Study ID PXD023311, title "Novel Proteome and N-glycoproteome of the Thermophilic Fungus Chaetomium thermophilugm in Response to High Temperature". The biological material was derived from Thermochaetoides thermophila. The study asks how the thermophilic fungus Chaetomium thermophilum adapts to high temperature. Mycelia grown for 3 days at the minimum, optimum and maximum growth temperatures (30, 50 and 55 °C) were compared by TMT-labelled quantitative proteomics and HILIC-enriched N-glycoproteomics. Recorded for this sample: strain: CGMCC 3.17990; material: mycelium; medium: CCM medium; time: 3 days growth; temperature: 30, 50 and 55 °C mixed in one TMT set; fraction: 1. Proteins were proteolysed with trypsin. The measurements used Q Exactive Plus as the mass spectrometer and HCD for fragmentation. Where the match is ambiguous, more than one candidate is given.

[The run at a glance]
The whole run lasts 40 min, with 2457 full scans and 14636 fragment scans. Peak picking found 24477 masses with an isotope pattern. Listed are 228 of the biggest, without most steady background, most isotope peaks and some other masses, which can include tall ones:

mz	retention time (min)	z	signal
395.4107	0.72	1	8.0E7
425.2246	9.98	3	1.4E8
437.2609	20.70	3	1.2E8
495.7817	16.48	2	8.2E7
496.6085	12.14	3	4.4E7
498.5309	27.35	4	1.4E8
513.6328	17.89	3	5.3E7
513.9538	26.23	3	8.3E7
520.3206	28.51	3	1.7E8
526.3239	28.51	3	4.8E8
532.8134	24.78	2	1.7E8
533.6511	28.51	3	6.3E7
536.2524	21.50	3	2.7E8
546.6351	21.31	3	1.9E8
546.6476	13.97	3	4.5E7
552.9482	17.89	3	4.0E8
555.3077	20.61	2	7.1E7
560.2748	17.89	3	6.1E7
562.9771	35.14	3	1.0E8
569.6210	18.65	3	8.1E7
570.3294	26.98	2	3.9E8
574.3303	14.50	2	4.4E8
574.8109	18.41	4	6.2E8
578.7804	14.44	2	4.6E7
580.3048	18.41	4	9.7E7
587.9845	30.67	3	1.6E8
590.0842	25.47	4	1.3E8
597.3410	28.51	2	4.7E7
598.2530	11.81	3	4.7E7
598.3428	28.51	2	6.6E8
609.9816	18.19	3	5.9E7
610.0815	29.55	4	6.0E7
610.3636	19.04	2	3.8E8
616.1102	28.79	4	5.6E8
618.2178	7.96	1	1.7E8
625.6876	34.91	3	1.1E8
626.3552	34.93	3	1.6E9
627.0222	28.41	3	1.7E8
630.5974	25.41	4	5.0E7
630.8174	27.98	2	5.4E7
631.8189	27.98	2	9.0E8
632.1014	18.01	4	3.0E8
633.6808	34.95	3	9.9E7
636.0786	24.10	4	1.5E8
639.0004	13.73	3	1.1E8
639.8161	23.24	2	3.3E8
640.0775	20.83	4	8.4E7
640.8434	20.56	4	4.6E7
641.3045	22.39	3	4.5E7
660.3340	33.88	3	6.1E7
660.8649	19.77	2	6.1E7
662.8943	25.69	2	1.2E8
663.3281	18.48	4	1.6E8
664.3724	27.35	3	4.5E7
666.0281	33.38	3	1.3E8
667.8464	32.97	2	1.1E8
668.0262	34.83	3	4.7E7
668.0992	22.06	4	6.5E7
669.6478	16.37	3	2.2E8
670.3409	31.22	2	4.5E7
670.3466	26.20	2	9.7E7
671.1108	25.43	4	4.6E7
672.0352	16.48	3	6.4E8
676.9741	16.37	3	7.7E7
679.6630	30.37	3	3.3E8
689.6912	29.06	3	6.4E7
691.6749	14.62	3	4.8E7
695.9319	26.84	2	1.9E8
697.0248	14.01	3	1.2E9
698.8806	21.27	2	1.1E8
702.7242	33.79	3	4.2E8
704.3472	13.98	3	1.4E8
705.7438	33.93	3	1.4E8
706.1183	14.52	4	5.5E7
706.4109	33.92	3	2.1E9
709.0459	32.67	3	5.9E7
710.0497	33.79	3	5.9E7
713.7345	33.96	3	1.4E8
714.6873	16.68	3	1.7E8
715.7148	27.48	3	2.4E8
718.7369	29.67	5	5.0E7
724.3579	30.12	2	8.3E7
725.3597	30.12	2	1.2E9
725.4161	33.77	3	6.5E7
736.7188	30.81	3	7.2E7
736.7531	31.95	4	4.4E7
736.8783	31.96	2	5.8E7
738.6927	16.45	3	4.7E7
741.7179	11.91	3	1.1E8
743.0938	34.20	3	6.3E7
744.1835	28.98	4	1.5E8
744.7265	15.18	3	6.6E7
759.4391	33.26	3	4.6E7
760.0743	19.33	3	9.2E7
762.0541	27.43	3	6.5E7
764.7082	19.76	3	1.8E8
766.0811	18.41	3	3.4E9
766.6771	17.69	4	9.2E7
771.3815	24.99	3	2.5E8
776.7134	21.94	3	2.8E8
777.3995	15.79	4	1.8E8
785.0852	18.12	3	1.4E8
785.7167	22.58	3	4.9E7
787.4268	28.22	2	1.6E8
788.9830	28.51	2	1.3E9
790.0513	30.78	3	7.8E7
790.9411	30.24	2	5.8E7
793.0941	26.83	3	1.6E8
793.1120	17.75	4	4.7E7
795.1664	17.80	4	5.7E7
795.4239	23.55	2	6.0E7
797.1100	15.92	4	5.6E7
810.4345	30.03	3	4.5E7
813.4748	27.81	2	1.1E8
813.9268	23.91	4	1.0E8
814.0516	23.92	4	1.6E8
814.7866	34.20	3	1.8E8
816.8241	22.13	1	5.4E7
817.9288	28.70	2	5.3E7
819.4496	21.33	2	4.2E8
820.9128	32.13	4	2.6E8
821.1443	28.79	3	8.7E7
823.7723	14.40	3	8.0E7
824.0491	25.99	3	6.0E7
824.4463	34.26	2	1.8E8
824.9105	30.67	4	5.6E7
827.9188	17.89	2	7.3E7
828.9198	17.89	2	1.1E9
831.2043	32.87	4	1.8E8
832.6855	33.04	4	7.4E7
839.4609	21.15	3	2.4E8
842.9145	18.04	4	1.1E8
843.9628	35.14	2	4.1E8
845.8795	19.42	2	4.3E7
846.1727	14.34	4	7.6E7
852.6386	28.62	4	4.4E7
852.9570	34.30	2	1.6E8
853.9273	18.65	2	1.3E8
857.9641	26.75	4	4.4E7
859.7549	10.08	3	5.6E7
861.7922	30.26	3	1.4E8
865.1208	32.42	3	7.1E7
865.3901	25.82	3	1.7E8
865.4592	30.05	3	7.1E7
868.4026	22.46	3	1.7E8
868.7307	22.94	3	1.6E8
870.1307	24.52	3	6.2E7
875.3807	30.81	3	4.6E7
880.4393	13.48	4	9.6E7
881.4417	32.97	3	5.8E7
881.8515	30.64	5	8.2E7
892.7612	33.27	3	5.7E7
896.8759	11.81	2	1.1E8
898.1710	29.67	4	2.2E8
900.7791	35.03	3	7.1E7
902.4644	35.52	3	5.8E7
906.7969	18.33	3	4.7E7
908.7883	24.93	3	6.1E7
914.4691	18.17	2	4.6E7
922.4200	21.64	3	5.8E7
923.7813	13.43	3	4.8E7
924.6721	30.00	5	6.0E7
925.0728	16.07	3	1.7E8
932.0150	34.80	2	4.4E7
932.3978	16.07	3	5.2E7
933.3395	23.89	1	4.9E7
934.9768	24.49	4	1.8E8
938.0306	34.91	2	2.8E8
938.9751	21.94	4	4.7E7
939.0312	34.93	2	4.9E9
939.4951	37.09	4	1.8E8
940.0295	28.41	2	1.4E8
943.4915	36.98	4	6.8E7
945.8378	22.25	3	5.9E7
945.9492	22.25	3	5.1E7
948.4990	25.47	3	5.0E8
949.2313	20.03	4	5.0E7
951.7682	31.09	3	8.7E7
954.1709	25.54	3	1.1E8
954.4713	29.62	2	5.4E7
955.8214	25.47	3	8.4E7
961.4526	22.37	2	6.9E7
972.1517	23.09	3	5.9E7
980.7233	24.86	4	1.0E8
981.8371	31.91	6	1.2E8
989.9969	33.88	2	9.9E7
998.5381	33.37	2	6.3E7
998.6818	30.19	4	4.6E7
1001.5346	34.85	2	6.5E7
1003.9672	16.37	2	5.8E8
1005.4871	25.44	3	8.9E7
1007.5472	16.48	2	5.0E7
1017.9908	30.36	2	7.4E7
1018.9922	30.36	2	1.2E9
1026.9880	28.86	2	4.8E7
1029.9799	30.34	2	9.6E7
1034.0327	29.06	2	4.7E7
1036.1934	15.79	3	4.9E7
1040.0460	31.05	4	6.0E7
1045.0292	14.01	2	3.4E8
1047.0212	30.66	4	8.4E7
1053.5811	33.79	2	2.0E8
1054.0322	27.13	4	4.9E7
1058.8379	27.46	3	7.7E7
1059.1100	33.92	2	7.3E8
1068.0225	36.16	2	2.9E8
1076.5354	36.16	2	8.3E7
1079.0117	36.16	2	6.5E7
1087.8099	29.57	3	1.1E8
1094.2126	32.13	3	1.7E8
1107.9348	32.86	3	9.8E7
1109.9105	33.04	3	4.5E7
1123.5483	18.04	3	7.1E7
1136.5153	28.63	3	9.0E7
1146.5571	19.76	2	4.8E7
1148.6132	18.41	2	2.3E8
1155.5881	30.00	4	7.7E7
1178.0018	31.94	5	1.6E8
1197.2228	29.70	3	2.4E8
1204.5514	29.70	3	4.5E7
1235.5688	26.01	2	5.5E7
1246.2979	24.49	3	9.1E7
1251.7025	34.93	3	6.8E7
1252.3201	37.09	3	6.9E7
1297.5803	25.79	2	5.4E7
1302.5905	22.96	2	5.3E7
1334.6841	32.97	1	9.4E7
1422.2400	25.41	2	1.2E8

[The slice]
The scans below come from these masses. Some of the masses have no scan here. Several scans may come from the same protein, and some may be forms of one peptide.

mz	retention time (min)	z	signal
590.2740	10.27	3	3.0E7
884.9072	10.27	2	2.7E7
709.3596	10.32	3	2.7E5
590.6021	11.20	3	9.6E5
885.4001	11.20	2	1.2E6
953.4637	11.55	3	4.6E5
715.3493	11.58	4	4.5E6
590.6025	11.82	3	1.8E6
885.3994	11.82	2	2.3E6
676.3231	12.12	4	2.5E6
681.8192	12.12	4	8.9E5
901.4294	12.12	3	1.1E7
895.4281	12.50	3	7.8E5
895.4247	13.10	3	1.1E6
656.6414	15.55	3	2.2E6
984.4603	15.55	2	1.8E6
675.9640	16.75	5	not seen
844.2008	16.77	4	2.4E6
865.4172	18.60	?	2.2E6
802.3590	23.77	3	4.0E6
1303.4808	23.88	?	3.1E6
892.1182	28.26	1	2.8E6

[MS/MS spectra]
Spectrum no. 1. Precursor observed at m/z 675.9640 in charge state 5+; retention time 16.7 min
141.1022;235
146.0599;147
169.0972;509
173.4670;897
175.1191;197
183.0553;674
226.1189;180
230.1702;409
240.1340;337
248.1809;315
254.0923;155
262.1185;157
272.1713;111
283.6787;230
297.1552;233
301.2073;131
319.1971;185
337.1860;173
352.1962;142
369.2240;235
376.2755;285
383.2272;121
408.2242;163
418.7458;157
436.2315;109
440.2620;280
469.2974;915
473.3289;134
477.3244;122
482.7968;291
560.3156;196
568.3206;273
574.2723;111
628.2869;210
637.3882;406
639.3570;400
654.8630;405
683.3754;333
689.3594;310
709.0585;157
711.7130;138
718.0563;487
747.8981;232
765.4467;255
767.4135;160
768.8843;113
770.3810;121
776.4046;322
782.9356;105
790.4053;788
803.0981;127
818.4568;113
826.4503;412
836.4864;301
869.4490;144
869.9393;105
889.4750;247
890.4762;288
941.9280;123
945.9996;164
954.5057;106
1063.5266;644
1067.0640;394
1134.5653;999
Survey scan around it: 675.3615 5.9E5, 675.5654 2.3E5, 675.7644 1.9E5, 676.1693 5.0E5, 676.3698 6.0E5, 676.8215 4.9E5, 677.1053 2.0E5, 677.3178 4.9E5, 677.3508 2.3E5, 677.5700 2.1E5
Explained peaks: y1+ 175.1191 | y2+ 272.1713 | y3+ 369.2240 | y4+ 440.2620 | y5+ 568.3206 | y6+ 639.3570 | y7+ 767.4135 | y14++ 818.4568 | b4++ 482.7968 | b8++ 654.8630 | b9++ 683.3754 | b10++ 747.8981 | b11++ 776.4046 | b15+++ 718.0563 | b18+++ 803.0981 | y3-NH3+ 352.1962 | QAP internal 297.1552 | tag ion 230.1702
Best match: [TMT6plex]-VK[TMT6plex]YDTAGDGEGADGK[TMT6plex]PASQAQAQAPPR selected as M+3 (confident)
Protein: RRM domain-containing protein (CTHT_0057890, G0SCN8, Chaetomium thermophilum)

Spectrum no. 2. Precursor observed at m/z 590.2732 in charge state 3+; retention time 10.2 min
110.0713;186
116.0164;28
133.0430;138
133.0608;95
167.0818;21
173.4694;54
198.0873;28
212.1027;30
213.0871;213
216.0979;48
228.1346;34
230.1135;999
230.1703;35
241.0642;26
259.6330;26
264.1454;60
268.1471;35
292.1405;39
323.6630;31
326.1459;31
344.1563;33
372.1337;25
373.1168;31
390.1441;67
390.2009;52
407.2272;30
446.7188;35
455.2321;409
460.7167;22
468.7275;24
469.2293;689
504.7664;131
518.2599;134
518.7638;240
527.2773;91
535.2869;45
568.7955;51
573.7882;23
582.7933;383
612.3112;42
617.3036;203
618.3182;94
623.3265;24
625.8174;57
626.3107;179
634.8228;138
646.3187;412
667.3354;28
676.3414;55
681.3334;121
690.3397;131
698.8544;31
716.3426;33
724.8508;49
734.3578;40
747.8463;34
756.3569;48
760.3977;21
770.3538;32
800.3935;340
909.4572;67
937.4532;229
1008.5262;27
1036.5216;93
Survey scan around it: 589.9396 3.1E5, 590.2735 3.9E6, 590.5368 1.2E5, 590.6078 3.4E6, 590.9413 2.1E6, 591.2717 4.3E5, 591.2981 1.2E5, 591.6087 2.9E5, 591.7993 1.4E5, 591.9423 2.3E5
Explained peaks: y1+ 133.0608 | y2+ 230.1135 | y3+ 390.1441 | b1+ 390.2009 | b2+ 518.2599 | b3+ 646.3187 | b5+ 800.3935 | b6+ 937.4532 | b6++ 469.2293 | b7+ 1036.5216 | b7++ 518.7638 | b8++ 582.7933 | b9++ 626.3107 | b10++ 690.3397 | b11++ 770.3538 | y2-H2O+ 212.1027 | y2-NH3+ 213.0871 | y3-H2O+ 372.1337 | y3-NH3+ 373.1168 | b6-NH3++ 460.7167 | b8-H2O++ 573.7882 | b9-H2O++ 617.3036 | b10-H2O++ 681.3334 | a3+ 618.3182 | a6+ 909.4572 | a7+ 1008.5262 | QS-H2O internal 198.0873 | QS internal 216.0979 | VQ internal 228.1346 | PGH internal 292.1405 | QSQ-H2O internal 326.1459 | QSQ internal 344.1563 | imm H 110.0713 | imm C(cam) 133.0430 | tag ion 230.1703
Best match: [TMT6plex]-C[Carbamidomethyl]QQPGHVQSQC[Carbamidomethyl]PN (confident)
Protein: DNA-binding protein hexbp-like protein (CTHT_0063610, G0SEG0, Chaetomium thermophilum)

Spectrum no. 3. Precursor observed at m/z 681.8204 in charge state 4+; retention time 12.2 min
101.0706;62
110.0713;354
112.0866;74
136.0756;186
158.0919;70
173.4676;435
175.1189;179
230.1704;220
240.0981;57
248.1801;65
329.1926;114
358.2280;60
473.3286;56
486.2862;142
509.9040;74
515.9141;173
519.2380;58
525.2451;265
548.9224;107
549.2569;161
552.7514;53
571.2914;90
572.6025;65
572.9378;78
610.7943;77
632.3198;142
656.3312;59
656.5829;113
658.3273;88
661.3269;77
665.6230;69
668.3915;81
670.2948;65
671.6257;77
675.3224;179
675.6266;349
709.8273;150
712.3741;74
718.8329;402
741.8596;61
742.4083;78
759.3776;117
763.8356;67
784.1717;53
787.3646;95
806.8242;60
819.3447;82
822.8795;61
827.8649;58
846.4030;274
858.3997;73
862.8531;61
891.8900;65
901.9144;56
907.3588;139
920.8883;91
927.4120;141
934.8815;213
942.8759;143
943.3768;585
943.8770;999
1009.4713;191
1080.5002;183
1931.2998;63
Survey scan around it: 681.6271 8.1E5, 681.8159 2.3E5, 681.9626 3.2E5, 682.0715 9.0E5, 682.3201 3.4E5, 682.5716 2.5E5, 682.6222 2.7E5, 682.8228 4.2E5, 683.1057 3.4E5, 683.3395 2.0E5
Explained peaks: y1+ 175.1189 | y3+ 329.1926 | y5+ 571.2914 | y6+ 658.3273 | y7+ 759.3776 | y8+ 846.4030 | y9+ 1009.4713 | y10+ 1080.5002 | y14++ 763.8356 | y15++ 827.8649 | y16++ 891.8900 | y17++ 927.4120 | b1+ 358.2280 | b2+ 486.2862 | b4+ 742.4083 | b11++ 787.3646 | b12++ 822.8795 | b13++ 858.3997 | y1-NH3+ 158.0919 | y15-NH3++ 819.3447 | imm Q 101.0706 | imm H 110.0713 | imm R-NH3 112.0866 | imm Y 136.0756 | tag ion 230.1704
Best match: [TMT6plex]-QQQQEAQQESHAAYSTSNQPGR with a sodium ion in place of a proton (+21.982 Da); the site is not settled (probable)
Protein: PSP1 C-terminal domain-containing protein (CTHT_0002170, G0RZ95, Chaetomium thermophilum)

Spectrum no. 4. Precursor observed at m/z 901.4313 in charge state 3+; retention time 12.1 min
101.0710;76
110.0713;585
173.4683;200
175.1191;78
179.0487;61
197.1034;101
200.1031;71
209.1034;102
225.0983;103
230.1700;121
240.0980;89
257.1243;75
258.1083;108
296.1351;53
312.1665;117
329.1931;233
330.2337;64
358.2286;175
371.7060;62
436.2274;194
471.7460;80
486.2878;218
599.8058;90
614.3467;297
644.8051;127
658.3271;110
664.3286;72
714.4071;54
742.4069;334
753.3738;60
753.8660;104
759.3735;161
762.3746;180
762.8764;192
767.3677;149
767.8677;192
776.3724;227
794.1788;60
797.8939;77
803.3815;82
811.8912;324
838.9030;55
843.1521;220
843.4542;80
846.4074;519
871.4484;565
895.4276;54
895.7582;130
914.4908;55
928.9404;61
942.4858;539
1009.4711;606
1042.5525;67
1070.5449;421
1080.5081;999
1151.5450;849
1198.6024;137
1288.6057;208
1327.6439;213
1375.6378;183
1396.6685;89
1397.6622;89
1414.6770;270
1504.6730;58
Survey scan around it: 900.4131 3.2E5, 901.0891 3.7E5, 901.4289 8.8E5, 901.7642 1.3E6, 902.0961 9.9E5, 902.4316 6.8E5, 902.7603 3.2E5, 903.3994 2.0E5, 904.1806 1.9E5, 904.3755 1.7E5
Against scan 3, this peptide measures about 21.98 Da lighter. Recurring here: scan 3's b4+, y1+, y3+, y6+, y7+, y8+, y9+ and y10+. Moved by the same mass, divided by the ion's charge: scan 3's b11++ to 776.3724, b12++ to 811.8912.
Explained peaks: y1+ 175.1191 | y3+ 329.1931 | y6+ 658.3271 | y7+ 759.3735 | y8+ 846.4074 | y9+ 1009.4711 | y10+ 1080.5081 | y11+ 1151.5450 | y12+ 1288.6057 | y12++ 644.8051 | y13+ 1375.6378 | y14+ 1504.6730 | b1+ 358.2286 | b2+ 486.2878 | b3+ 614.3467 | b4+ 742.4069 | b5+ 871.4484 | b6+ 942.4858 | b7+ 1070.5449 | b8+ 1198.6024 | b9+ 1327.6439 | b10+ 1414.6770 | b11++ 776.3724 | b12++ 811.8912 | b14++ 928.9404 | y3-NH3+ 312.1665 | b10-H2O+ 1396.6685 | b10-NH3+ 1397.6622 | b11-H2O++ 767.3677 | b12-NH3++ 803.3815 | b13-NH3++ 838.9030 | a1+ 330.2337 | a4+ 714.4071 | a5+ 843.4542 | a6+ 914.4908 | a7+ 1042.5525 | parent-H2O+++ 895.4276 | parent-NH3+++ 895.7582 | SH-CO internal 197.1034 | AQ internal 200.1031 | HA internal 209.1034 | SH internal 225.0983 | QE-H2O internal 240.0980 | QQ internal 257.1243 | QE internal 258.1083 | SHA internal 296.1351 | imm Q 101.0710 | imm H 110.0713 | tag ion 230.1700 | b11-H2O++ isotope 767.8677
Best match: [TMT6plex]-QQQQEAQQESHAAYSTSNQPGR (confident)
Protein: PSP1 C-terminal domain-containing protein (CTHT_0002170, G0RZ95, Chaetomium thermophilum)

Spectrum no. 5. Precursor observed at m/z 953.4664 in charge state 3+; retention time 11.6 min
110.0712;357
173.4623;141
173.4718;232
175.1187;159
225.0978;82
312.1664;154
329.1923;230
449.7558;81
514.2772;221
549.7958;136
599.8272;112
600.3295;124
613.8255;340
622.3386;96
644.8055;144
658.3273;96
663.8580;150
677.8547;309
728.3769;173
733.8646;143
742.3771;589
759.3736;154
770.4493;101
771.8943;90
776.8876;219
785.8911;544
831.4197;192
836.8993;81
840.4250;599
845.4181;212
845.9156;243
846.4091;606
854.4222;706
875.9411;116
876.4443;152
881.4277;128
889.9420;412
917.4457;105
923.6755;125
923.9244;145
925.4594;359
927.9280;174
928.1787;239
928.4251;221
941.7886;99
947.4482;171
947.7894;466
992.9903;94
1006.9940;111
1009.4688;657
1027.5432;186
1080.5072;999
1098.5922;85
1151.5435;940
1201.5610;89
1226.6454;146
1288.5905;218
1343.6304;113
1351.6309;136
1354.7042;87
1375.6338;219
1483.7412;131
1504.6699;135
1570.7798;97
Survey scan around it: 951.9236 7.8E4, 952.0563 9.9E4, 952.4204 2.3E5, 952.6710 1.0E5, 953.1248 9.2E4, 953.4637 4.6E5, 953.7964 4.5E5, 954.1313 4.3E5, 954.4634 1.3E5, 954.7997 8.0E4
Compared with scan 4, this peptide measures about 156.11 Da heavier. Shared peaks include that scan's y7+, y8+, y9+, y10+, y11+, y12++, y13+ and y14+. Shifted by that mass: scan 4's b3+ to 770.4493 (b4+ here), b5+ to 1027.5432 (b6+ here), b6+ to 1098.5922 (b7+ here), b7+ to 1226.6454 (b8+ here), b8+ to 1354.7042 (b9+ here).
Explained peaks: y1+ 175.1187 | y3+ 329.1923 | y6+ 658.3273 | y7+ 759.3736 | y8+ 846.4091 | y9+ 1009.4688 | y10+ 1080.5072 | y11+ 1151.5435 | y12++ 644.8055 | y13+ 1375.6338 | y14+ 1504.6699 | b4+ 770.4493 | b5++ 449.7558 | b6+ 1027.5432 | b6++ 514.2772 | b7+ 1098.5922 | b7++ 549.7958 | b8+ 1226.6454 | b8++ 613.8255 | b9+ 1354.7042 | b9++ 677.8547 | b10+ 1483.7412 | b10++ 742.3771 | b11+ 1570.7798 | b11++ 785.8911 | b12++ 854.4222 | b13++ 889.9420 | b14++ 925.4594 | b15++ 1006.9940 | b19++ 1201.5610 | y3-NH3+ 312.1664 | b10-NH3++ 733.8646 | b11-H2O++ 776.8876 | b12-H2O++ 845.4181 | b12-NH3++ 845.9156 | b13-NH3++ 881.4277 | parent-NH3+++ 947.7894 | SH internal 225.0978 | imm H 110.0712
Best match: [TMT6plex]-RQQQQEAQQESHAAYSTSNQPGR (confident)
Protein: PSP1 C-terminal domain-containing protein (CTHT_0002170, G0RZ95, Chaetomium thermophilum)

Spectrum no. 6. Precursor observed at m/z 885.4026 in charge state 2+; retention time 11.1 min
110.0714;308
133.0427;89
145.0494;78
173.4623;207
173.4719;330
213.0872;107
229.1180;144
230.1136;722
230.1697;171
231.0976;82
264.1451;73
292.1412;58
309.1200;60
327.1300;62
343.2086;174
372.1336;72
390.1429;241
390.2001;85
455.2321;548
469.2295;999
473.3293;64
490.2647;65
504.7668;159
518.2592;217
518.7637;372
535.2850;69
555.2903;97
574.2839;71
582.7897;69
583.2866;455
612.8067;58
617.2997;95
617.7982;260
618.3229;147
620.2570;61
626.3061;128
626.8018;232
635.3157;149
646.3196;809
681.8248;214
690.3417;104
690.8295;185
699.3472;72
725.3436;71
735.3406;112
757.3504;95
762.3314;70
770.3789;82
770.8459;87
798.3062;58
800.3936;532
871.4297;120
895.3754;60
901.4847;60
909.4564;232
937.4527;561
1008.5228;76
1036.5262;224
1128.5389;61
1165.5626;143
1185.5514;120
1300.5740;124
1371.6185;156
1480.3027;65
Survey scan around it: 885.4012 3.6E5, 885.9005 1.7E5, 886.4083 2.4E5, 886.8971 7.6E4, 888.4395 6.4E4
Relative to scan 2, the neutral mass is about 0.99 Da heavier. Recurring here: scan 2's b3+, b5+, b6+, b6++, b7+, b7++, y2+ and y3+. Shifted by that mass, divided by the ion's charge: that scan's b8++ to 583.2866, b9++ to 626.8018, b10++ to 690.8295, b11++ to 770.8459.
Explained peaks: y2+ 230.1136 | y3+ 390.1429 | b1+ 390.2001 | b2+ 518.2592 | b3+ 646.3196 | b5+ 800.3936 | b6+ 937.4527 | b6++ 469.2295 | b7+ 1036.5262 | b7++ 518.7637 | b8+ 1165.5626 | b8++ 583.2866 | b9++ 626.8018 | b10++ 690.8295 | b11++ 770.8459 | y2-NH3+ 213.0872 | y3-H2O+ 372.1336 | b8-H2O++ 574.2839 | b9-H2O++ 617.7982 | b10-H2O++ 681.8248 | b11-NH3++ 762.3314 | a2+ 490.2647 | a3+ 618.3229 | a6+ 909.4564 | a7+ 1008.5228 | VQ[Deamidated] internal 229.1180 | PGH internal 292.1412 | imm H 110.0714 | imm C(cam) 133.0427 | tag ion 230.1697
Best match: [TMT6plex]-C[Carbamidomethyl]QQPGHVQ[Deamidated]SQC[Carbamidomethyl]PN (confident)
Protein: DNA-binding protein hexbp-like protein (CTHT_0063610, G0SEG0, Chaetomium thermophilum)

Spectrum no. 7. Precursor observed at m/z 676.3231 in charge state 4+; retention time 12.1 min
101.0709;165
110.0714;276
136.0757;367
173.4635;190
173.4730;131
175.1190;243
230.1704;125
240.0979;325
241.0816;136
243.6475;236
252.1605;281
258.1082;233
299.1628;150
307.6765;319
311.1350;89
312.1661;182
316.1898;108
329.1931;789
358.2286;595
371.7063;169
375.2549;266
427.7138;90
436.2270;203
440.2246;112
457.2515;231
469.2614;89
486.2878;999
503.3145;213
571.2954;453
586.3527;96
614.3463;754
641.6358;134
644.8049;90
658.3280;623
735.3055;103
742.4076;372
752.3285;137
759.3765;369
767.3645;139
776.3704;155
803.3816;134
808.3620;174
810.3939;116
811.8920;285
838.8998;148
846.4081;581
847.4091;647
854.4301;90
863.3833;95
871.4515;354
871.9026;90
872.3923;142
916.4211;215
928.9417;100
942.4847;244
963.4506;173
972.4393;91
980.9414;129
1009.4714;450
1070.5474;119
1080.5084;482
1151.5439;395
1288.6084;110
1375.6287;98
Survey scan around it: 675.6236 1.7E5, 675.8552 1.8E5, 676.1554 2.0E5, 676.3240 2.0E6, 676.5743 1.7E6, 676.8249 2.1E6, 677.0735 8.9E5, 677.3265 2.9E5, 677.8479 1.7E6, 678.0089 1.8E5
Same neutral mass as scan 4, at another charge and at about the same time. The peaks in common include that scan's y7+, y8+, y9+, y10+, y11+, y12+, y12++ and y13+.
Explained peaks: y1+ 175.1190 | y3+ 329.1931 | y4+ 457.2515 | y5+ 571.2954 | y6+ 658.3280 | y7+ 759.3765 | y8+ 846.4081 | y9+ 1009.4714 | y10+ 1080.5084 | y11+ 1151.5439 | y12+ 1288.6084 | y12++ 644.8049 | y13+ 1375.6287 | y17++ 916.4211 | y18++ 980.9414 | b1+ 358.2286 | b2+ 486.2878 | b3+ 614.3463 | b4+ 742.4076 | b5+ 871.4515 | b6+ 942.4847 | b7+ 1070.5474 | b11++ 776.3704 | b12++ 811.8920 | b13++ 847.4091 | b14++ 928.9417 | y3-NH3+ 312.1661 | y4-NH3+ 440.2246 | y15-NH3++ 808.3620 | y16-H2O++ 871.9026 | y16-NH3++ 872.3923 | b2-NH3+ 469.2614 | b11-H2O++ 767.3645 | b12-NH3++ 803.3816 | b13-NH3++ 838.8998 | b15-H2O++ 963.4506 | a3+ 586.3527 | QE-H2O internal 240.0979 | QE internal 258.1082 | imm Q 101.0709 | imm H 110.0714 | imm Y 136.0757 | tag ion 230.1704
Best match: [TMT6plex]-QQQQEAQQESHAAYSTSNQPGR (confident)
Protein: PSP1 C-terminal domain-containing protein (CTHT_0002170, G0RZ95, Chaetomium thermophilum)

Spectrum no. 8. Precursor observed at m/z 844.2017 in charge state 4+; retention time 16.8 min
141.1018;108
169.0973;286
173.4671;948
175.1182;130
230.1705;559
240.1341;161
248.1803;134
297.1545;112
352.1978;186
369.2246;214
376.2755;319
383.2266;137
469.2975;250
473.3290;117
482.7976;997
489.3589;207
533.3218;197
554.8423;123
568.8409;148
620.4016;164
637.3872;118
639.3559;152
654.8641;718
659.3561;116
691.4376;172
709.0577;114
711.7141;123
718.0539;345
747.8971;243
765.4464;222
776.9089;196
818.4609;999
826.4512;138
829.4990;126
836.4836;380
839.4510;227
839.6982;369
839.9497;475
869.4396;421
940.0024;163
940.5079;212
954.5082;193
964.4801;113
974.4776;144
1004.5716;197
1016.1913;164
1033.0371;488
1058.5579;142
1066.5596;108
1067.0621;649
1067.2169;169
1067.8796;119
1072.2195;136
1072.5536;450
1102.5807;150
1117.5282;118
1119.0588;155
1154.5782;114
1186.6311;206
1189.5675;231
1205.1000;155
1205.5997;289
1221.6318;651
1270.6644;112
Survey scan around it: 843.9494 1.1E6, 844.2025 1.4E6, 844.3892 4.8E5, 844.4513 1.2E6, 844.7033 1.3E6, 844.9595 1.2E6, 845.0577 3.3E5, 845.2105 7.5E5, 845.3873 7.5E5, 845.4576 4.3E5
Explained peaks: y1+ 175.1182 | y3+ 369.2246 | y6+ 639.3559 | y12+ 1221.6318 | y14++ 818.4609 | y17++ 940.0024 | y19++ 1033.0371 | y21++ 1119.0588 | y22++ 1154.5782 | y23++ 1205.1000 | b4++ 482.7976 | b5++ 533.3218 | b6++ 568.8409 | b8++ 654.8641 | b10++ 747.8971 | b13++ 869.4396 | b15+++ 718.0539 | y3-NH3+ 352.1978 | parent-H2O++++ 839.4510 | parent-NH3++++ 839.6982 | PA-CO internal 141.1018 | PA internal 169.0973 | QAP internal 297.1545 | tag ion 230.1705 | parent-NH3++++ isotope 839.9497 | y17++ isotope 940.5079 | y23++ isotope 1205.5997
Best match: [TMT6plex]-VK[TMT6plex]YDTAGDGEGADGK[TMT6plex]PASQAQAQAPPR selected as M+1 (probable)
Protein: RRM domain-containing protein (CTHT_0057890, G0SCN8, Chaetomium thermophilum)

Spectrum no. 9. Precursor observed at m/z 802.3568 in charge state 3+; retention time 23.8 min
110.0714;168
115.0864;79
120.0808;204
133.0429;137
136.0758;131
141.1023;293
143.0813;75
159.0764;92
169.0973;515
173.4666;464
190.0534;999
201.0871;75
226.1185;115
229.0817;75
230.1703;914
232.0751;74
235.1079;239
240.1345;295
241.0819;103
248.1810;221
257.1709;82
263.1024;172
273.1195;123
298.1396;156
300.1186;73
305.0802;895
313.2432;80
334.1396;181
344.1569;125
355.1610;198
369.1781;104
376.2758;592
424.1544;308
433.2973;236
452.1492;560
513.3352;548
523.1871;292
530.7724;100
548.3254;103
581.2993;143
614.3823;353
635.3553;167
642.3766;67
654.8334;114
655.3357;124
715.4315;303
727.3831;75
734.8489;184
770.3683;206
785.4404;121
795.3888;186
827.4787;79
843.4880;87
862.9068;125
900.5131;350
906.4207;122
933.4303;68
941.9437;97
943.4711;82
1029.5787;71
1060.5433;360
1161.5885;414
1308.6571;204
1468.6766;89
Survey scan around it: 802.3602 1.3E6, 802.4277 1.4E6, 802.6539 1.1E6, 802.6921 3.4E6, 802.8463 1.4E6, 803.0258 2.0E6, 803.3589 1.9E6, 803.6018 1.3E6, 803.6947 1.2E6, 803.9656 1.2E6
Explained peaks: y1+ 376.2758 | y2+ 513.3352 | y2++ 257.1709 | y3+ 614.3823 | y4+ 715.4315 | y5+ 843.4880 | y6+ 900.5131 | y7+ 1060.5433 | y7++ 530.7724 | y8+ 1161.5885 | y8++ 581.2993 | y9+ 1308.6571 | y9++ 654.8334 | y10+ 1468.6766 | y10++ 734.8489 | y11++ 770.3683 | y13++ 862.9068 | y14++ 906.4207 | y15++ 941.9437 | b1+ 190.0534 | b2+ 305.0802 | b3+ 452.1492 | b4+ 523.1871 | y15-NH3++ 933.4303 | b2-CH4SO+ 241.0819 | a3+ 424.1544 | AA-CO internal 115.0864 | AA internal 143.0813 | AS internal 159.0764 | AC[Carbamidomethyl] internal 232.0751 | DF-CO internal 235.1079 | DF internal 263.1024 | SGQ internal 273.1195 | DFA internal 334.1396 | ASGQ internal 344.1569 | imm H 110.0714 | imm F 120.0808 | imm C(cam) 133.0429 | tag ion 230.1703 | y9++ isotope 655.3357
Best match: [Acetyl]-M[Oxidation]DFAASGQAC[Carbamidomethyl]FTC[Carbamidomethyl]GQTTHK[TMT6plex] (confident)
Protein: DNA-binding protein hexbp-like protein (CTHT_0063610, G0SEG0, Chaetomium thermophilum)

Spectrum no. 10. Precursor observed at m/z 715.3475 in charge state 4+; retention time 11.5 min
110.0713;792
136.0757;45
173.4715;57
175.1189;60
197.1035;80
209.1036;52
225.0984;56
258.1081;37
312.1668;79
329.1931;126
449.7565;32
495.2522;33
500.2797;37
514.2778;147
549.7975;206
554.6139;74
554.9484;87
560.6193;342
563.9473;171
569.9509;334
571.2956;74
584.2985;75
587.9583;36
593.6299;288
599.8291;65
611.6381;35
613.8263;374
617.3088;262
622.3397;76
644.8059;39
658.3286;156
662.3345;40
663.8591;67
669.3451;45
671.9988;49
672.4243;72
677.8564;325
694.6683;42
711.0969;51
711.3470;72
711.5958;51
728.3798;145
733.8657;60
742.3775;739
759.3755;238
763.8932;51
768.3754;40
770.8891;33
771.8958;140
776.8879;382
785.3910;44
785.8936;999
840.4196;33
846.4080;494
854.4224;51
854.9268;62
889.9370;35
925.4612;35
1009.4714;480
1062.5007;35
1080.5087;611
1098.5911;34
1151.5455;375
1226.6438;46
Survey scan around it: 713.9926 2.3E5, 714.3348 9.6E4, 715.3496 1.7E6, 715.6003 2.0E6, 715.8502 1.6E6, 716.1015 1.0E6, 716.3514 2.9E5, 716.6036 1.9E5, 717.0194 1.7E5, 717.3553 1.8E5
Same neutral mass as scan 5, in a different charge state and at about the same time. Shared peaks include scan 5's y3+, y6+, y7+, y8+, y9+, y10+, y11+ and y12++.
Explained peaks: y1+ 175.1189 | y3+ 329.1931 | y5+ 571.2956 | y6+ 658.3286 | y7+ 759.3755 | y8+ 846.4080 | y9+ 1009.4714 | y10+ 1080.5087 | y11+ 1151.5455 | y12++ 644.8059 | b5++ 449.7565 | b6++ 514.2778 | b7+ 1098.5911 | b7++ 549.7975 | b8+ 1226.6438 | b8++ 613.8263 | b9++ 677.8564 | b10++ 742.3775 | b11++ 785.8936 | b12++ 854.4224 | b12+++ 569.9509 | b13++ 889.9370 | b13+++ 593.6299 | b14++ 925.4612 | b14+++ 617.3088 | y3-NH3+ 312.1668 | y10-H2O+ 1062.5007 | b9-NH3++ 669.3451 | b10-NH3++ 733.8657 | b11-H2O++ 776.8879 | parent-NH3++++ 711.0969 | SH-CO internal 197.1035 | HA internal 209.1036 | SH internal 225.0984 | QE internal 258.1081 | imm H 110.0713 | imm Y 136.0757 | parent-NH3++++ isotope 711.3470 | parent-NH3++++ 2nd isotope 711.5958 | b12++ isotope 854.9268
Best match: [TMT6plex]-RQQQQEAQQESHAAYSTSNQPGR (confident)
Protein: PSP1 C-terminal domain-containing protein (CTHT_0002170, G0RZ95, Chaetomium thermophilum)

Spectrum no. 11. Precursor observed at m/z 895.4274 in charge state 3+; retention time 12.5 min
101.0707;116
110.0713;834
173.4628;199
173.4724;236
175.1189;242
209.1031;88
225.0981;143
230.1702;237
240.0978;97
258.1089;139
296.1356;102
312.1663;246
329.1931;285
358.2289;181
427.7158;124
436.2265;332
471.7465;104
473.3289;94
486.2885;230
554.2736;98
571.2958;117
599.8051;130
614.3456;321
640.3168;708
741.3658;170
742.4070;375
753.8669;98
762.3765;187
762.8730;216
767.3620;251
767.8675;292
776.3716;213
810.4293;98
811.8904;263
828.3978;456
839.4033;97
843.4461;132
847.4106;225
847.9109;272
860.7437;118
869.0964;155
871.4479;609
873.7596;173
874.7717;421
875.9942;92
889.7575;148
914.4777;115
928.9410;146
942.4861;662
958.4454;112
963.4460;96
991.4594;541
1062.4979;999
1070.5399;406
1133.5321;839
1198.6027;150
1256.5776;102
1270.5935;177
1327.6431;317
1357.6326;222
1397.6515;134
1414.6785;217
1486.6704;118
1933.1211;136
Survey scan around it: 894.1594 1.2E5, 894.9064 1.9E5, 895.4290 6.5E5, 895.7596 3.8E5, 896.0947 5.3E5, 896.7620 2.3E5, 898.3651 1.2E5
Compared with scan 7, the neutral mass is about 18.00 Da lighter. The peaks in common include that scan's b7+, b11++, b12++, b13++, b14++, y1+, y3+ and y5+. Moved by the same mass: scan 7's y6+ to 640.3168, y7+ to 741.3658, y8+ to 828.3978, y9+ to 991.4594, y10+ to 1062.4979.
Explained peaks: y1+ 175.1189 | y3+ 329.1931 | y5+ 571.2958 | y6+ 640.3168 | y7+ 741.3658 | y8+ 828.3978 | y9+ 991.4594 | y10+ 1062.4979 | y11+ 1133.5321 | y12+ 1270.5935 | y13+ 1357.6326 | y14+ 1486.6704 | b1+ 358.2289 | b2+ 486.2885 | b3+ 614.3456 | b4+ 742.4070 | b5+ 871.4479 | b6+ 942.4861 | b7+ 1070.5399 | b8+ 1198.6027 | b9+ 1327.6431 | b10+ 1414.6785 | b11++ 776.3716 | b12++ 811.8904 | b13++ 847.4106 | b14++ 928.9410 | y3-NH3+ 312.1663 | y5-NH3+ 554.2736 | b10-NH3+ 1397.6515 | b11-H2O++ 767.3620 | b15-H2O++ 963.4460 | parent-NH3+++ 889.7575 | HA internal 209.1031 | SH internal 225.0981 | QE-H2O internal 240.0978 | QE internal 258.1089 | SHA internal 296.1356 | imm Q 101.0707 | imm H 110.0713 | tag ion 230.1702 | b11-H2O++ isotope 767.8675 | b13++ isotope 847.9109
Best match: [TMT6plex]-QQQQEAQQESHAAYSTS[Dehydrated]NQPGR (probable)
Protein: PSP1 C-terminal domain-containing protein (CTHT_0002170, G0RZ95, Chaetomium thermophilum)

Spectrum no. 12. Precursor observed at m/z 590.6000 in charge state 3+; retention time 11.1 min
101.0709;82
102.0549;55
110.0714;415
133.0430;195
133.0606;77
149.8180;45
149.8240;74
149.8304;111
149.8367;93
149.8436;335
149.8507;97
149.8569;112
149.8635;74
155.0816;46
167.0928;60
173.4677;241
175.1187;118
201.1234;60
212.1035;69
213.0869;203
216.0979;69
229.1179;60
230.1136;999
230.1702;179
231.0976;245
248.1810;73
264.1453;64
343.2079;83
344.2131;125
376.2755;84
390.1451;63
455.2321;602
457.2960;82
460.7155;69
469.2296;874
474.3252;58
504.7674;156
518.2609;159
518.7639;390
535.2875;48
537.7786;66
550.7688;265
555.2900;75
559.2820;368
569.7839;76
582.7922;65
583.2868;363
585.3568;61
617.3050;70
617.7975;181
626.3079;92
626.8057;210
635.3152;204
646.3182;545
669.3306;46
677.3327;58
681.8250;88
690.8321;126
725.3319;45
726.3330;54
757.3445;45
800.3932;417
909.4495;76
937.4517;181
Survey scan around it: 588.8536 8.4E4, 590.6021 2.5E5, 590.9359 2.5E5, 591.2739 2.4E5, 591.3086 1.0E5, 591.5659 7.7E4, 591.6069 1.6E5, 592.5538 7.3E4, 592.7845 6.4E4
The same neutral mass as scan 6, in a different charge state and at about the same time. Recurring here: scan 6's b6+, b6++, b7++, b8++, b9++, b10++, y2+ and y3+.
Explained peaks: y1+ 133.0606 | y2+ 230.1136 | y3+ 390.1451 | b2+ 518.2609 | b3+ 646.3182 | b5+ 800.3932 | b6+ 937.4517 | b6++ 469.2296 | b7++ 518.7639 | b8++ 583.2868 | b9++ 626.8057 | b10++ 690.8321 | y2-H2O+ 212.1035 | y2-NH3+ 213.0869 | b6-NH3++ 460.7155 | b9-H2O++ 617.7975 | b10-H2O++ 681.8250 | PG internal 155.0816 | VQ[Deamidated]-CO internal 201.1234 | SQ internal 216.0979 | VQ[Deamidated] internal 229.1179 | imm Q 101.0709 | imm H 110.0714 | imm C(cam) 133.0430 | tag ion 230.1702
Best match: [TMT6plex]-C[Carbamidomethyl]QQPGHVQ[Deamidated]SQC[Carbamidomethyl]PN (likely); or [TMT6plex]-C[Carbamidomethyl]QQPGHVQSQ[Deamidated]C[Carbamidomethyl]PN (unlikely)
Protein: DNA-binding protein hexbp-like protein (CTHT_0063610, G0SEG0, Chaetomium thermophilum)

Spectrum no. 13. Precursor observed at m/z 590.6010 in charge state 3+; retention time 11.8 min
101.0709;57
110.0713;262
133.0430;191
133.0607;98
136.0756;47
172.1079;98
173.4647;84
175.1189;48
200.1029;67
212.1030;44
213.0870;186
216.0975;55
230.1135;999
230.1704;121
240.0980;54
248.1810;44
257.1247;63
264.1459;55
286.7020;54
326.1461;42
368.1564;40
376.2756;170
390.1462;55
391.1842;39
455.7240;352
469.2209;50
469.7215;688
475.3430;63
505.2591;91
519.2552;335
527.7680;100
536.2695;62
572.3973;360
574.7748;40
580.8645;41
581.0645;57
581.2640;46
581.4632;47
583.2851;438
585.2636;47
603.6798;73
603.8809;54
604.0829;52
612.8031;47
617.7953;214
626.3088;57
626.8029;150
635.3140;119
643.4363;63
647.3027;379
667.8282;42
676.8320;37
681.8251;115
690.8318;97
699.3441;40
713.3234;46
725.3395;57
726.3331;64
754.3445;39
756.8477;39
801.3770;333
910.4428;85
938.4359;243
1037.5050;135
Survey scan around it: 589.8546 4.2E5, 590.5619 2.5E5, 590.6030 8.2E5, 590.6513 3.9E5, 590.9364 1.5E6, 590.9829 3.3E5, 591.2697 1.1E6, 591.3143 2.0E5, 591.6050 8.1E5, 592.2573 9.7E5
Same neutral mass as scan 6, at another charge. A modification may sit on another residue here, which would move the fragments between the two sites. Shared peaks include that scan's b8++, b9++, b10++, y2+ and y3+.
Explained peaks: y1+ 133.0607 | y2+ 230.1135 | y3+ 390.1462 | b3+ 647.3027 | b5+ 801.3770 | b6+ 938.4359 | b6++ 469.7215 | b7+ 1037.5050 | b7++ 519.2552 | b8++ 583.2851 | b9++ 626.8029 | b10++ 690.8318 | y2-H2O+ 212.1030 | y2-NH3+ 213.0870 | b8-NH3++ 574.7748 | b9-H2O++ 617.7953 | b10-H2O++ 681.8251 | a6+ 910.4428 | QS internal 216.0975 | imm Q 101.0709 | imm H 110.0713 | imm C(cam) 133.0430 | tag ion 230.1704
Best match: [TMT6plex]-C[Carbamidomethyl]QQ[Deamidated]PGHVQSQC[Carbamidomethyl]PN (possible); or [TMT6plex]-C[Carbamidomethyl]Q[Deamidated]QPGHVQSQC[Carbamidomethyl]PN (possible)
Protein: DNA-binding protein hexbp-like protein (CTHT_0063610, G0SEG0, Chaetomium thermophilum)

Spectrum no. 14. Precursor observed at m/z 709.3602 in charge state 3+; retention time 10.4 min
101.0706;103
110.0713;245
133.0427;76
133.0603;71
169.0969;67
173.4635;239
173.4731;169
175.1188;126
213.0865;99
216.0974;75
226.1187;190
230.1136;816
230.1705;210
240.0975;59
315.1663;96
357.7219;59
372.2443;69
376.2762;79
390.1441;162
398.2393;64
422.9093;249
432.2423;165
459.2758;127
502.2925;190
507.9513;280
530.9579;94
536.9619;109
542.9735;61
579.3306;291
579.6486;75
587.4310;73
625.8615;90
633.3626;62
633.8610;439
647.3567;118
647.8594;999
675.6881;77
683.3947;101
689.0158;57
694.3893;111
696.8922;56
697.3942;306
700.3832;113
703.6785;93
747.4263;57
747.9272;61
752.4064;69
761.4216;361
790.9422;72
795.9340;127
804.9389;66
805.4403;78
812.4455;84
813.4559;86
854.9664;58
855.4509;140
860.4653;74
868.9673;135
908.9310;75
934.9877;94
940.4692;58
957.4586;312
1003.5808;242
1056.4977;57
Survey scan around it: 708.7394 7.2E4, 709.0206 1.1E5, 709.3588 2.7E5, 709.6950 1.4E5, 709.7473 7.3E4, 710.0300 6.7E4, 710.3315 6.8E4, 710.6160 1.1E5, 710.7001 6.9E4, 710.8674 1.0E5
Relative to scan 2, the neutral mass is about 357.26 Da heavier. Shared peaks include that scan's y1+, y2+ and y3+. Shifted by that mass, divided by the ion's charge: scan 2's b3+ to 1003.5808 (b4+ here), b6++ to 647.8594 (b7++ here), b7++ to 697.3942 (b8++ here), b8++ to 761.4216 (b9++ here), b9++ to 804.9389 (b10++ here).
Explained peaks: y1+ 133.0603 | y2+ 230.1136 | y3+ 390.1441 | b1+ 587.4310 | b4+ 1003.5808 | b4++ 502.2925 | b6++ 579.3306 | b7++ 647.8594 | b8++ 697.3942 | b9++ 761.4216 | b10++ 804.9389 | b11++ 868.9673 | y2-NH3+ 213.0865 | b10-H2O++ 795.9340 | b12-NH3++ 940.4692 | parent-NH3+++ 703.6785 | QS internal 216.0974 | QP internal 226.1187 | VQS internal 315.1663 | imm Q 101.0706 | imm H 110.0713 | imm C(cam) 133.0427 | tag ion 230.1705 | b10++ isotope 805.4403
Best match: [TMT6plex]-K[TMT6plex]C[Carbamidomethyl]QQPGHVQSQC[Carbamidomethyl]PN (confident)
Protein: DNA-binding protein hexbp-like protein (CTHT_0063610, G0SEG0, Chaetomium thermophilum)

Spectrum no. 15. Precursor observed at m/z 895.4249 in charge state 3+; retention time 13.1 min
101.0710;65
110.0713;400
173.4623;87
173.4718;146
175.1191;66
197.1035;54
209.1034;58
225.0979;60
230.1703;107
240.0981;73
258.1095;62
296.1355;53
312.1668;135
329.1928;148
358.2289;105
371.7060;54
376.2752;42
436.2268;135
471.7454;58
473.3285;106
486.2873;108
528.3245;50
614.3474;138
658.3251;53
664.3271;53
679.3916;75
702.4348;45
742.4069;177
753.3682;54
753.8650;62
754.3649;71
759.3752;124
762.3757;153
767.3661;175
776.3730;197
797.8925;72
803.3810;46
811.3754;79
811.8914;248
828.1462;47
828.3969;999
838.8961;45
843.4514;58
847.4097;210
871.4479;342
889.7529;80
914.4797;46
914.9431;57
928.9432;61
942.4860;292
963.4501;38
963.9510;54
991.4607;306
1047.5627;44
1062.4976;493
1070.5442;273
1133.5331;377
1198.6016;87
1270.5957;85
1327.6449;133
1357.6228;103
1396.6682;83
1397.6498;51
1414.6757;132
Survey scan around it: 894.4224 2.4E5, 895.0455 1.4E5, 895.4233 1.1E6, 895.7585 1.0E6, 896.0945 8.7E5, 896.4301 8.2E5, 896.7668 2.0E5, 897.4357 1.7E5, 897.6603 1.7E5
The same precursor as scan 11. A modification may sit on another residue here, which would move the fragments between the two sites. Shared peaks include scan 11's y1+, y3+, y8+, y9+, y10+, y11+, y12+ and y13+.
Explained peaks: y1+ 175.1191 | y3+ 329.1928 | y6+ 658.3251 | y7+ 759.3752 | y8+ 828.3969 | y9+ 991.4607 | y10+ 1062.4976 | y11+ 1133.5331 | y12+ 1270.5957 | y13+ 1357.6228 | b1+ 358.2289 | b2+ 486.2873 | b3+ 614.3474 | b4+ 742.4069 | b5+ 871.4479 | b6+ 942.4860 | b7+ 1070.5442 | b8+ 1198.6016 | b9+ 1327.6449 | b10+ 1414.6757 | b11++ 776.3730 | b12++ 811.8914 | b13++ 847.4097 | b14++ 928.9432 | b15++ 963.4501 | y3-NH3+ 312.1668 | y8-NH3+ 811.3754 | b10-H2O+ 1396.6682 | b10-NH3+ 1397.6498 | b11-H2O++ 767.3661 | b12-NH3++ 803.3810 | b13-NH3++ 838.8961 | a5+ 843.4514 | parent-NH3+++ 889.7529 | SH-CO internal 197.1035 | HA internal 209.1034 | SH internal 225.0979 | QE-H2O internal 240.0981 | QE internal 258.1095 | SHA internal 296.1355 | imm Q 101.0710 | imm H 110.0713 | tag ion 230.1703 | b15++ isotope 963.9510
Best match: [TMT6plex]-QQQQEAQQESHAAYS[Dehydrated]TSNQPGR (probable)
Protein: PSP1 C-terminal domain-containing protein (CTHT_0002170, G0RZ95, Chaetomium thermophilum)

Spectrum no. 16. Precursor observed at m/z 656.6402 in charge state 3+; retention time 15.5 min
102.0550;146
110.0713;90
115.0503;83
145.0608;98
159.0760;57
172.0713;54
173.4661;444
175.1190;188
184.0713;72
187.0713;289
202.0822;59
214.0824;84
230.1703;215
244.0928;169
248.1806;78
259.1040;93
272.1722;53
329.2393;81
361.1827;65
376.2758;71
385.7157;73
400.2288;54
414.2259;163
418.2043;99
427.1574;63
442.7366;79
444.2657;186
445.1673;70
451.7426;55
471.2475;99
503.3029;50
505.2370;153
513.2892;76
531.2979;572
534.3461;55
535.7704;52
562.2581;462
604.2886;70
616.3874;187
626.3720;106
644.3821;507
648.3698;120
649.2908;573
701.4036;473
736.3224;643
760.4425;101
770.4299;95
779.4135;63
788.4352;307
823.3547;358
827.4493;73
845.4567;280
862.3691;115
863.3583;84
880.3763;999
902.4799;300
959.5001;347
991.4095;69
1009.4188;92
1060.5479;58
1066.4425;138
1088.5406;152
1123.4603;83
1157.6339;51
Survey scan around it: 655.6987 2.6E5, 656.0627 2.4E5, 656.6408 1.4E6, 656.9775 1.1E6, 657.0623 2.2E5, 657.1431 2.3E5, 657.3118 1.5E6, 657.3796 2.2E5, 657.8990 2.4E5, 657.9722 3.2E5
Explained peaks: y1+ 175.1190 | y3+ 361.1827 | y4+ 418.2043 | y5+ 505.2370 | y6+ 562.2581 | y7+ 649.2908 | y8+ 736.3224 | y9+ 823.3547 | y10+ 880.3763 | y11+ 1009.4188 | y12+ 1066.4425 | y13+ 1123.4603 | b1+ 329.2393 | b2+ 444.2657 | b3+ 531.2979 | b4+ 644.3821 | b5+ 701.4036 | b6+ 788.4352 | b7+ 845.4567 | b8+ 902.4799 | b9+ 959.5001 | b10+ 1088.5406 | y10-H2O+ 862.3691 | y11-H2O+ 991.4095 | b3-H2O+ 513.2892 | b4-H2O+ 626.3720 | b6-H2O+ 770.4299 | b7-H2O+ 827.4493 | a3+ 503.3029 | a4+ 616.3874 | a6+ 760.4425 | a10+ 1060.5479 | GG internal 115.0503 | GS internal 145.0608 | GE-CO internal 159.0760 | GGG internal 172.0713 | GSG-H2O internal 184.0713 | GE internal 187.0713 | GSG internal 202.0822 | GGE internal 244.0928 | GSGG internal 259.1040 | imm E 102.0550 | tag ion 230.1703
Best match: [TMT6plex]-VDSIGSGGGEGSSSGSGGER (confident)
Protein: Putative thioredoxin protein (CTHT_0073130, G0SHR8, Chaetomium thermophilum)

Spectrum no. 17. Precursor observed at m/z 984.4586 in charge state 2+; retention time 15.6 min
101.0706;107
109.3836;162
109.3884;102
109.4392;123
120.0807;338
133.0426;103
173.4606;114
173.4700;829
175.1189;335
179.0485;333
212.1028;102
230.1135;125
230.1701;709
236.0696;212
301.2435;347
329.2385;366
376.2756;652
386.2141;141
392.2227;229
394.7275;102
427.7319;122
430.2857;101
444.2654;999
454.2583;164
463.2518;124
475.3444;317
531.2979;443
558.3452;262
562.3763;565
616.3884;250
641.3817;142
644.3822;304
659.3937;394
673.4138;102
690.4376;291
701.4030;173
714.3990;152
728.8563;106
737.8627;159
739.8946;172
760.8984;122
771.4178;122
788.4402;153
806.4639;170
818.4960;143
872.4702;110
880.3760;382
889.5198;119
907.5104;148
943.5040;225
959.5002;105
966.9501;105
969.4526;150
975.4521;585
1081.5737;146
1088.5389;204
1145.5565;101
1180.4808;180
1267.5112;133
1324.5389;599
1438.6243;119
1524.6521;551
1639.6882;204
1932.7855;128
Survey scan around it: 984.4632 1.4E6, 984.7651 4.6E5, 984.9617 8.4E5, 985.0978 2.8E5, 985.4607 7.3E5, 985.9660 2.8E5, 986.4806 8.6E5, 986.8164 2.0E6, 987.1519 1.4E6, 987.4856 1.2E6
The same neutral mass as scan 16, in a different charge state and at about the same time. Shared peaks include scan 16's b3+, b4+, b5+, b6+, b9+, b10+, y1+ and y10+.
Explained peaks: y1+ 175.1189 | y10+ 880.3760 | y14+ 1180.4808 | y15+ 1267.5112 | y16+ 1324.5389 | y18+ 1524.6521 | y19+ 1639.6882 | b1+ 329.2385 | b2+ 444.2654 | b3+ 531.2979 | b4+ 644.3822 | b5+ 701.4030 | b6+ 788.4402 | b9+ 959.5002 | b10+ 1088.5389 | b11+ 1145.5565 | a1+ 301.2435 | a4+ 616.3884 | parent-H2O++ 975.4521 | tag ion 230.1701
Best match: [TMT6plex]-VDSIGSGGGEGSSSGSGGER (confident)
Protein: Putative thioredoxin protein (CTHT_0073130, G0SHR8, Chaetomium thermophilum)

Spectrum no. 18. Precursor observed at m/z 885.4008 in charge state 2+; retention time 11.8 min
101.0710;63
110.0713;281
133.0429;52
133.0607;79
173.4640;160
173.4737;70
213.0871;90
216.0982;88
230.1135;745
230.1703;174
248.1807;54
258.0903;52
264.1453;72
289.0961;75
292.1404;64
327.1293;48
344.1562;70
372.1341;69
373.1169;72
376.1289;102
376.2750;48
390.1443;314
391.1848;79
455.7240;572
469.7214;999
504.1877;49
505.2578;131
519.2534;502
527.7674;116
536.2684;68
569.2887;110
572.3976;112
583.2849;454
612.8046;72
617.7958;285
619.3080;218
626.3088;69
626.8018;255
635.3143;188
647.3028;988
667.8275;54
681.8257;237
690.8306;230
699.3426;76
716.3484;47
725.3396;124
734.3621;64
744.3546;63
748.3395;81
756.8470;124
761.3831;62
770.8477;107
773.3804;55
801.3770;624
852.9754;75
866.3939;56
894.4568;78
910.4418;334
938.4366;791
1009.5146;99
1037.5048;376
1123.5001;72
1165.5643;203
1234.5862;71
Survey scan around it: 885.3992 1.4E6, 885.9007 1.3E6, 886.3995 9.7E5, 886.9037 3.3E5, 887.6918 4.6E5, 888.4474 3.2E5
Same precursor as scan 6. A modification may sit on another residue here, which would move the fragments between the two sites. Recurring here: that scan's b8+, b8++, b9++, b10++, b11++, y2+ and y3+.
Explained peaks: y1+ 133.0607 | y2+ 230.1135 | y3+ 390.1443 | y10+ 1123.5001 | b3+ 647.3028 | b4+ 744.3546 | b5+ 801.3770 | b6+ 938.4366 | b6++ 469.7214 | b7+ 1037.5048 | b8+ 1165.5643 | b8++ 583.2849 | b9++ 626.8018 | b10++ 690.8306 | b11++ 770.8477 | y2-NH3+ 213.0871 | y3-H2O+ 372.1341 | y3-NH3+ 373.1169 | b9-H2O+ 1234.5862 | b9-H2O++ 617.7958 | b10-H2O++ 681.8257 | a3+ 619.3080 | a5+ 773.3804 | a6+ 910.4418 | a7+ 1009.5146 | QS internal 216.0982 | C[Carbamidomethyl]P internal 258.0903 | QC[Carbamidomethyl] internal 289.0961 | PGH internal 292.1404 | QSQ internal 344.1562 | SQC[Carbamidomethyl] internal 376.1289 | QSQC[Carbamidomethyl] internal 504.1877 | imm Q 101.0710 | imm H 110.0713 | imm C(cam) 133.0429 | tag ion 230.1703
Best match: [TMT6plex]-C[Carbamidomethyl]Q[Deamidated]QPGHVQSQC[Carbamidomethyl]PN (likely); or [TMT6plex]-C[Carbamidomethyl]QQ[Deamidated]PGHVQSQC[Carbamidomethyl]PN (unlikely)
Protein: DNA-binding protein hexbp-like protein (CTHT_0063610, G0SEG0, Chaetomium thermophilum)

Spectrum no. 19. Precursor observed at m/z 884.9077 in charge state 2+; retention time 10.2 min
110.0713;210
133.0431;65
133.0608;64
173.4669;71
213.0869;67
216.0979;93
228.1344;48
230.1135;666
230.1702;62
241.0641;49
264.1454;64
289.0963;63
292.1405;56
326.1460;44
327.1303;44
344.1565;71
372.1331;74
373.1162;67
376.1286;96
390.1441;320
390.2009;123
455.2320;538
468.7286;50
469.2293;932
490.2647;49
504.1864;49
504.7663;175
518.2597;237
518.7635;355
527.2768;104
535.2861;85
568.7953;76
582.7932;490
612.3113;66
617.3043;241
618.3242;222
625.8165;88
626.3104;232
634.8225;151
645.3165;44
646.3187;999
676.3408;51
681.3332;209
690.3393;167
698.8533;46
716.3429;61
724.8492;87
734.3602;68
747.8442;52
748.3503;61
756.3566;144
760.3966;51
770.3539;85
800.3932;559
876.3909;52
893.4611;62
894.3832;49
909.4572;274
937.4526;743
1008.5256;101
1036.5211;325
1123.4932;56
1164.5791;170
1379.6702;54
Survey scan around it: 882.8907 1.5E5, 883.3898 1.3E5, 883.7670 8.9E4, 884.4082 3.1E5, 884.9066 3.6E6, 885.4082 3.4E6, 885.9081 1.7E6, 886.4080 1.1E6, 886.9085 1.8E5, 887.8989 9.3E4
The same neutral mass as scan 2, at another charge and at about the same time. The peaks in common include scan 2's b7++, b8++, b9++, b10++, b11++, y1+, y2+ and y3+.
Explained peaks: y1+ 133.0608 | y2+ 230.1135 | y3+ 390.1441 | y10+ 1123.4932 | b1+ 390.2009 | b2+ 518.2597 | b3+ 646.3187 | b5+ 800.3932 | b6+ 937.4526 | b6++ 469.2293 | b7+ 1036.5211 | b7++ 518.7635 | b8+ 1164.5791 | b8++ 582.7932 | b9++ 626.3104 | b10+ 1379.6702 | b10++ 690.3393 | b11++ 770.3539 | y2-NH3+ 213.0869 | y3-H2O+ 372.1331 | y3-NH3+ 373.1162 | b9-H2O++ 617.3043 | b10-H2O++ 681.3332 | a2+ 490.2647 | a3+ 618.3242 | a6+ 909.4572 | a7+ 1008.5256 | parent-NH3++ 876.3909 | QS internal 216.0979 | VQ internal 228.1344 | QC[Carbamidomethyl] internal 289.0963 | PGH internal 292.1405 | QSQ-H2O internal 326.1460 | QSQ internal 344.1565 | SQC[Carbamidomethyl] internal 376.1286 | QSQC[Carbamidomethyl] internal 504.1864 | imm H 110.0713 | imm C(cam) 133.0431 | tag ion 230.1702
Best match: [TMT6plex]-C[Carbamidomethyl]QQPGHVQSQC[Carbamidomethyl]PN (confident)
Protein: DNA-binding protein hexbp-like protein (CTHT_0063610, G0SEG0, Chaetomium thermophilum)

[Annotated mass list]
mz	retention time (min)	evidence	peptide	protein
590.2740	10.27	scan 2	[TMT6plex]-C[Carbamidomethyl]QQPGHVQSQC[Carbamidomethyl]PN	DNA-binding protein hexbp-like protein (G0SEG0)
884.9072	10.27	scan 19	[TMT6plex]-C[Carbamidomethyl]QQPGHVQSQC[Carbamidomethyl]PN	DNA-binding protein hexbp-like protein (G0SEG0)
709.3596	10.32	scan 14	[TMT6plex]-K[TMT6plex]C[Carbamidomethyl]QQPGHVQSQC[Carbamidomethyl]PN	DNA-binding protein hexbp-like protein (G0SEG0)
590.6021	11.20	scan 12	[TMT6plex]-C[Carbamidomethyl]QQPGHVQ[Deamidated]SQC[Carbamidomethyl]PN (site uncertain)	DNA-binding protein hexbp-like protein (G0SEG0)
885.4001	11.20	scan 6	[TMT6plex]-C[Carbamidomethyl]QQPGHVQ[Deamidated]SQC[Carbamidomethyl]PN	DNA-binding protein hexbp-like protein (G0SEG0)
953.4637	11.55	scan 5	[TMT6plex]-RQQQQEAQQESHAAYSTSNQPGR	PSP1 C-terminal domain-containing protein (G0RZ95)
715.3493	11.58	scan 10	[TMT6plex]-RQQQQEAQQESHAAYSTSNQPGR	PSP1 C-terminal domain-containing protein (G0RZ95)
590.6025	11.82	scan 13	[TMT6plex]-C[Carbamidomethyl]QQ[Deamidated]PGHVQSQC[Carbamidomethyl]PN (site uncertain)	DNA-binding protein hexbp-like protein (G0SEG0)
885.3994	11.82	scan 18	[TMT6plex]-C[Carbamidomethyl]Q[Deamidated]QPGHVQSQC[Carbamidomethyl]PN (site uncertain)	DNA-binding protein hexbp-like protein (G0SEG0)
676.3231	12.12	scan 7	[TMT6plex]-QQQQEAQQESHAAYSTSNQPGR	PSP1 C-terminal domain-containing protein (G0RZ95)
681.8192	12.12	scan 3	[TMT6plex]-QQQQEAQQESHAAYSTSNQPGR with a sodium ion in place of a proton (+21.982 Da) (unlocalised)	PSP1 C-terminal domain-containing protein (G0RZ95)
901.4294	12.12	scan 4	[TMT6plex]-QQQQEAQQESHAAYSTSNQPGR	PSP1 C-terminal domain-containing protein (G0RZ95)
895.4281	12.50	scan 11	[TMT6plex]-QQQQEAQQESHAAYSTS[Dehydrated]NQPGR	PSP1 C-terminal domain-containing protein (G0RZ95)
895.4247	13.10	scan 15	[TMT6plex]-QQQQEAQQESHAAYS[Dehydrated]TSNQPGR	PSP1 C-terminal domain-containing protein (G0RZ95)
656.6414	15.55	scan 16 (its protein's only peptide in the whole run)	[TMT6plex]-VDSIGSGGGEGSSSGSGGER	Putative thioredoxin protein (G0SHR8) (rests on one peptide)
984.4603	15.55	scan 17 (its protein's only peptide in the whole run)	[TMT6plex]-VDSIGSGGGEGSSSGSGGER	Putative thioredoxin protein (G0SHR8) (rests on one peptide)
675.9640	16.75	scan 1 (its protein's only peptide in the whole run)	[TMT6plex]-VK[TMT6plex]YDTAGDGEGADGK[TMT6plex]PASQAQAQAPPR selected as M+3	RRM domain-containing protein (G0SCN8) (rests on one peptide)
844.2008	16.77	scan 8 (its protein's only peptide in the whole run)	[TMT6plex]-VK[TMT6plex]YDTAGDGEGADGK[TMT6plex]PASQAQAQAPPR selected as M+1	RRM domain-containing protein (G0SCN8) (rests on one peptide)
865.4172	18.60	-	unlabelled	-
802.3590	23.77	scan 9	[Acetyl]-M[Oxidation]DFAASGQAC[Carbamidomethyl]FTC[Carbamidomethyl]GQTTHK[TMT6plex]	DNA-binding protein hexbp-like protein (G0SEG0)
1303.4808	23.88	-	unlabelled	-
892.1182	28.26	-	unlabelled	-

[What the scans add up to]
- Scans 2, 6, 9, 12, 13, 14, 18 and 19: 3 peptides of DNA-binding protein hexbp-like protein (CTHT_0063610, G0SEG0, Chaetomium thermophilum). These scans cover residues 1-19 and 152-165 of its 165 residues.
- Scans 3, 4, 5, 7, 10, 11 and 15: 2 peptides of PSP1 C-terminal domain-containing protein (CTHT_0002170, G0RZ95, Chaetomium thermophilum). These scans cover residues 754-776 of its 907 residues.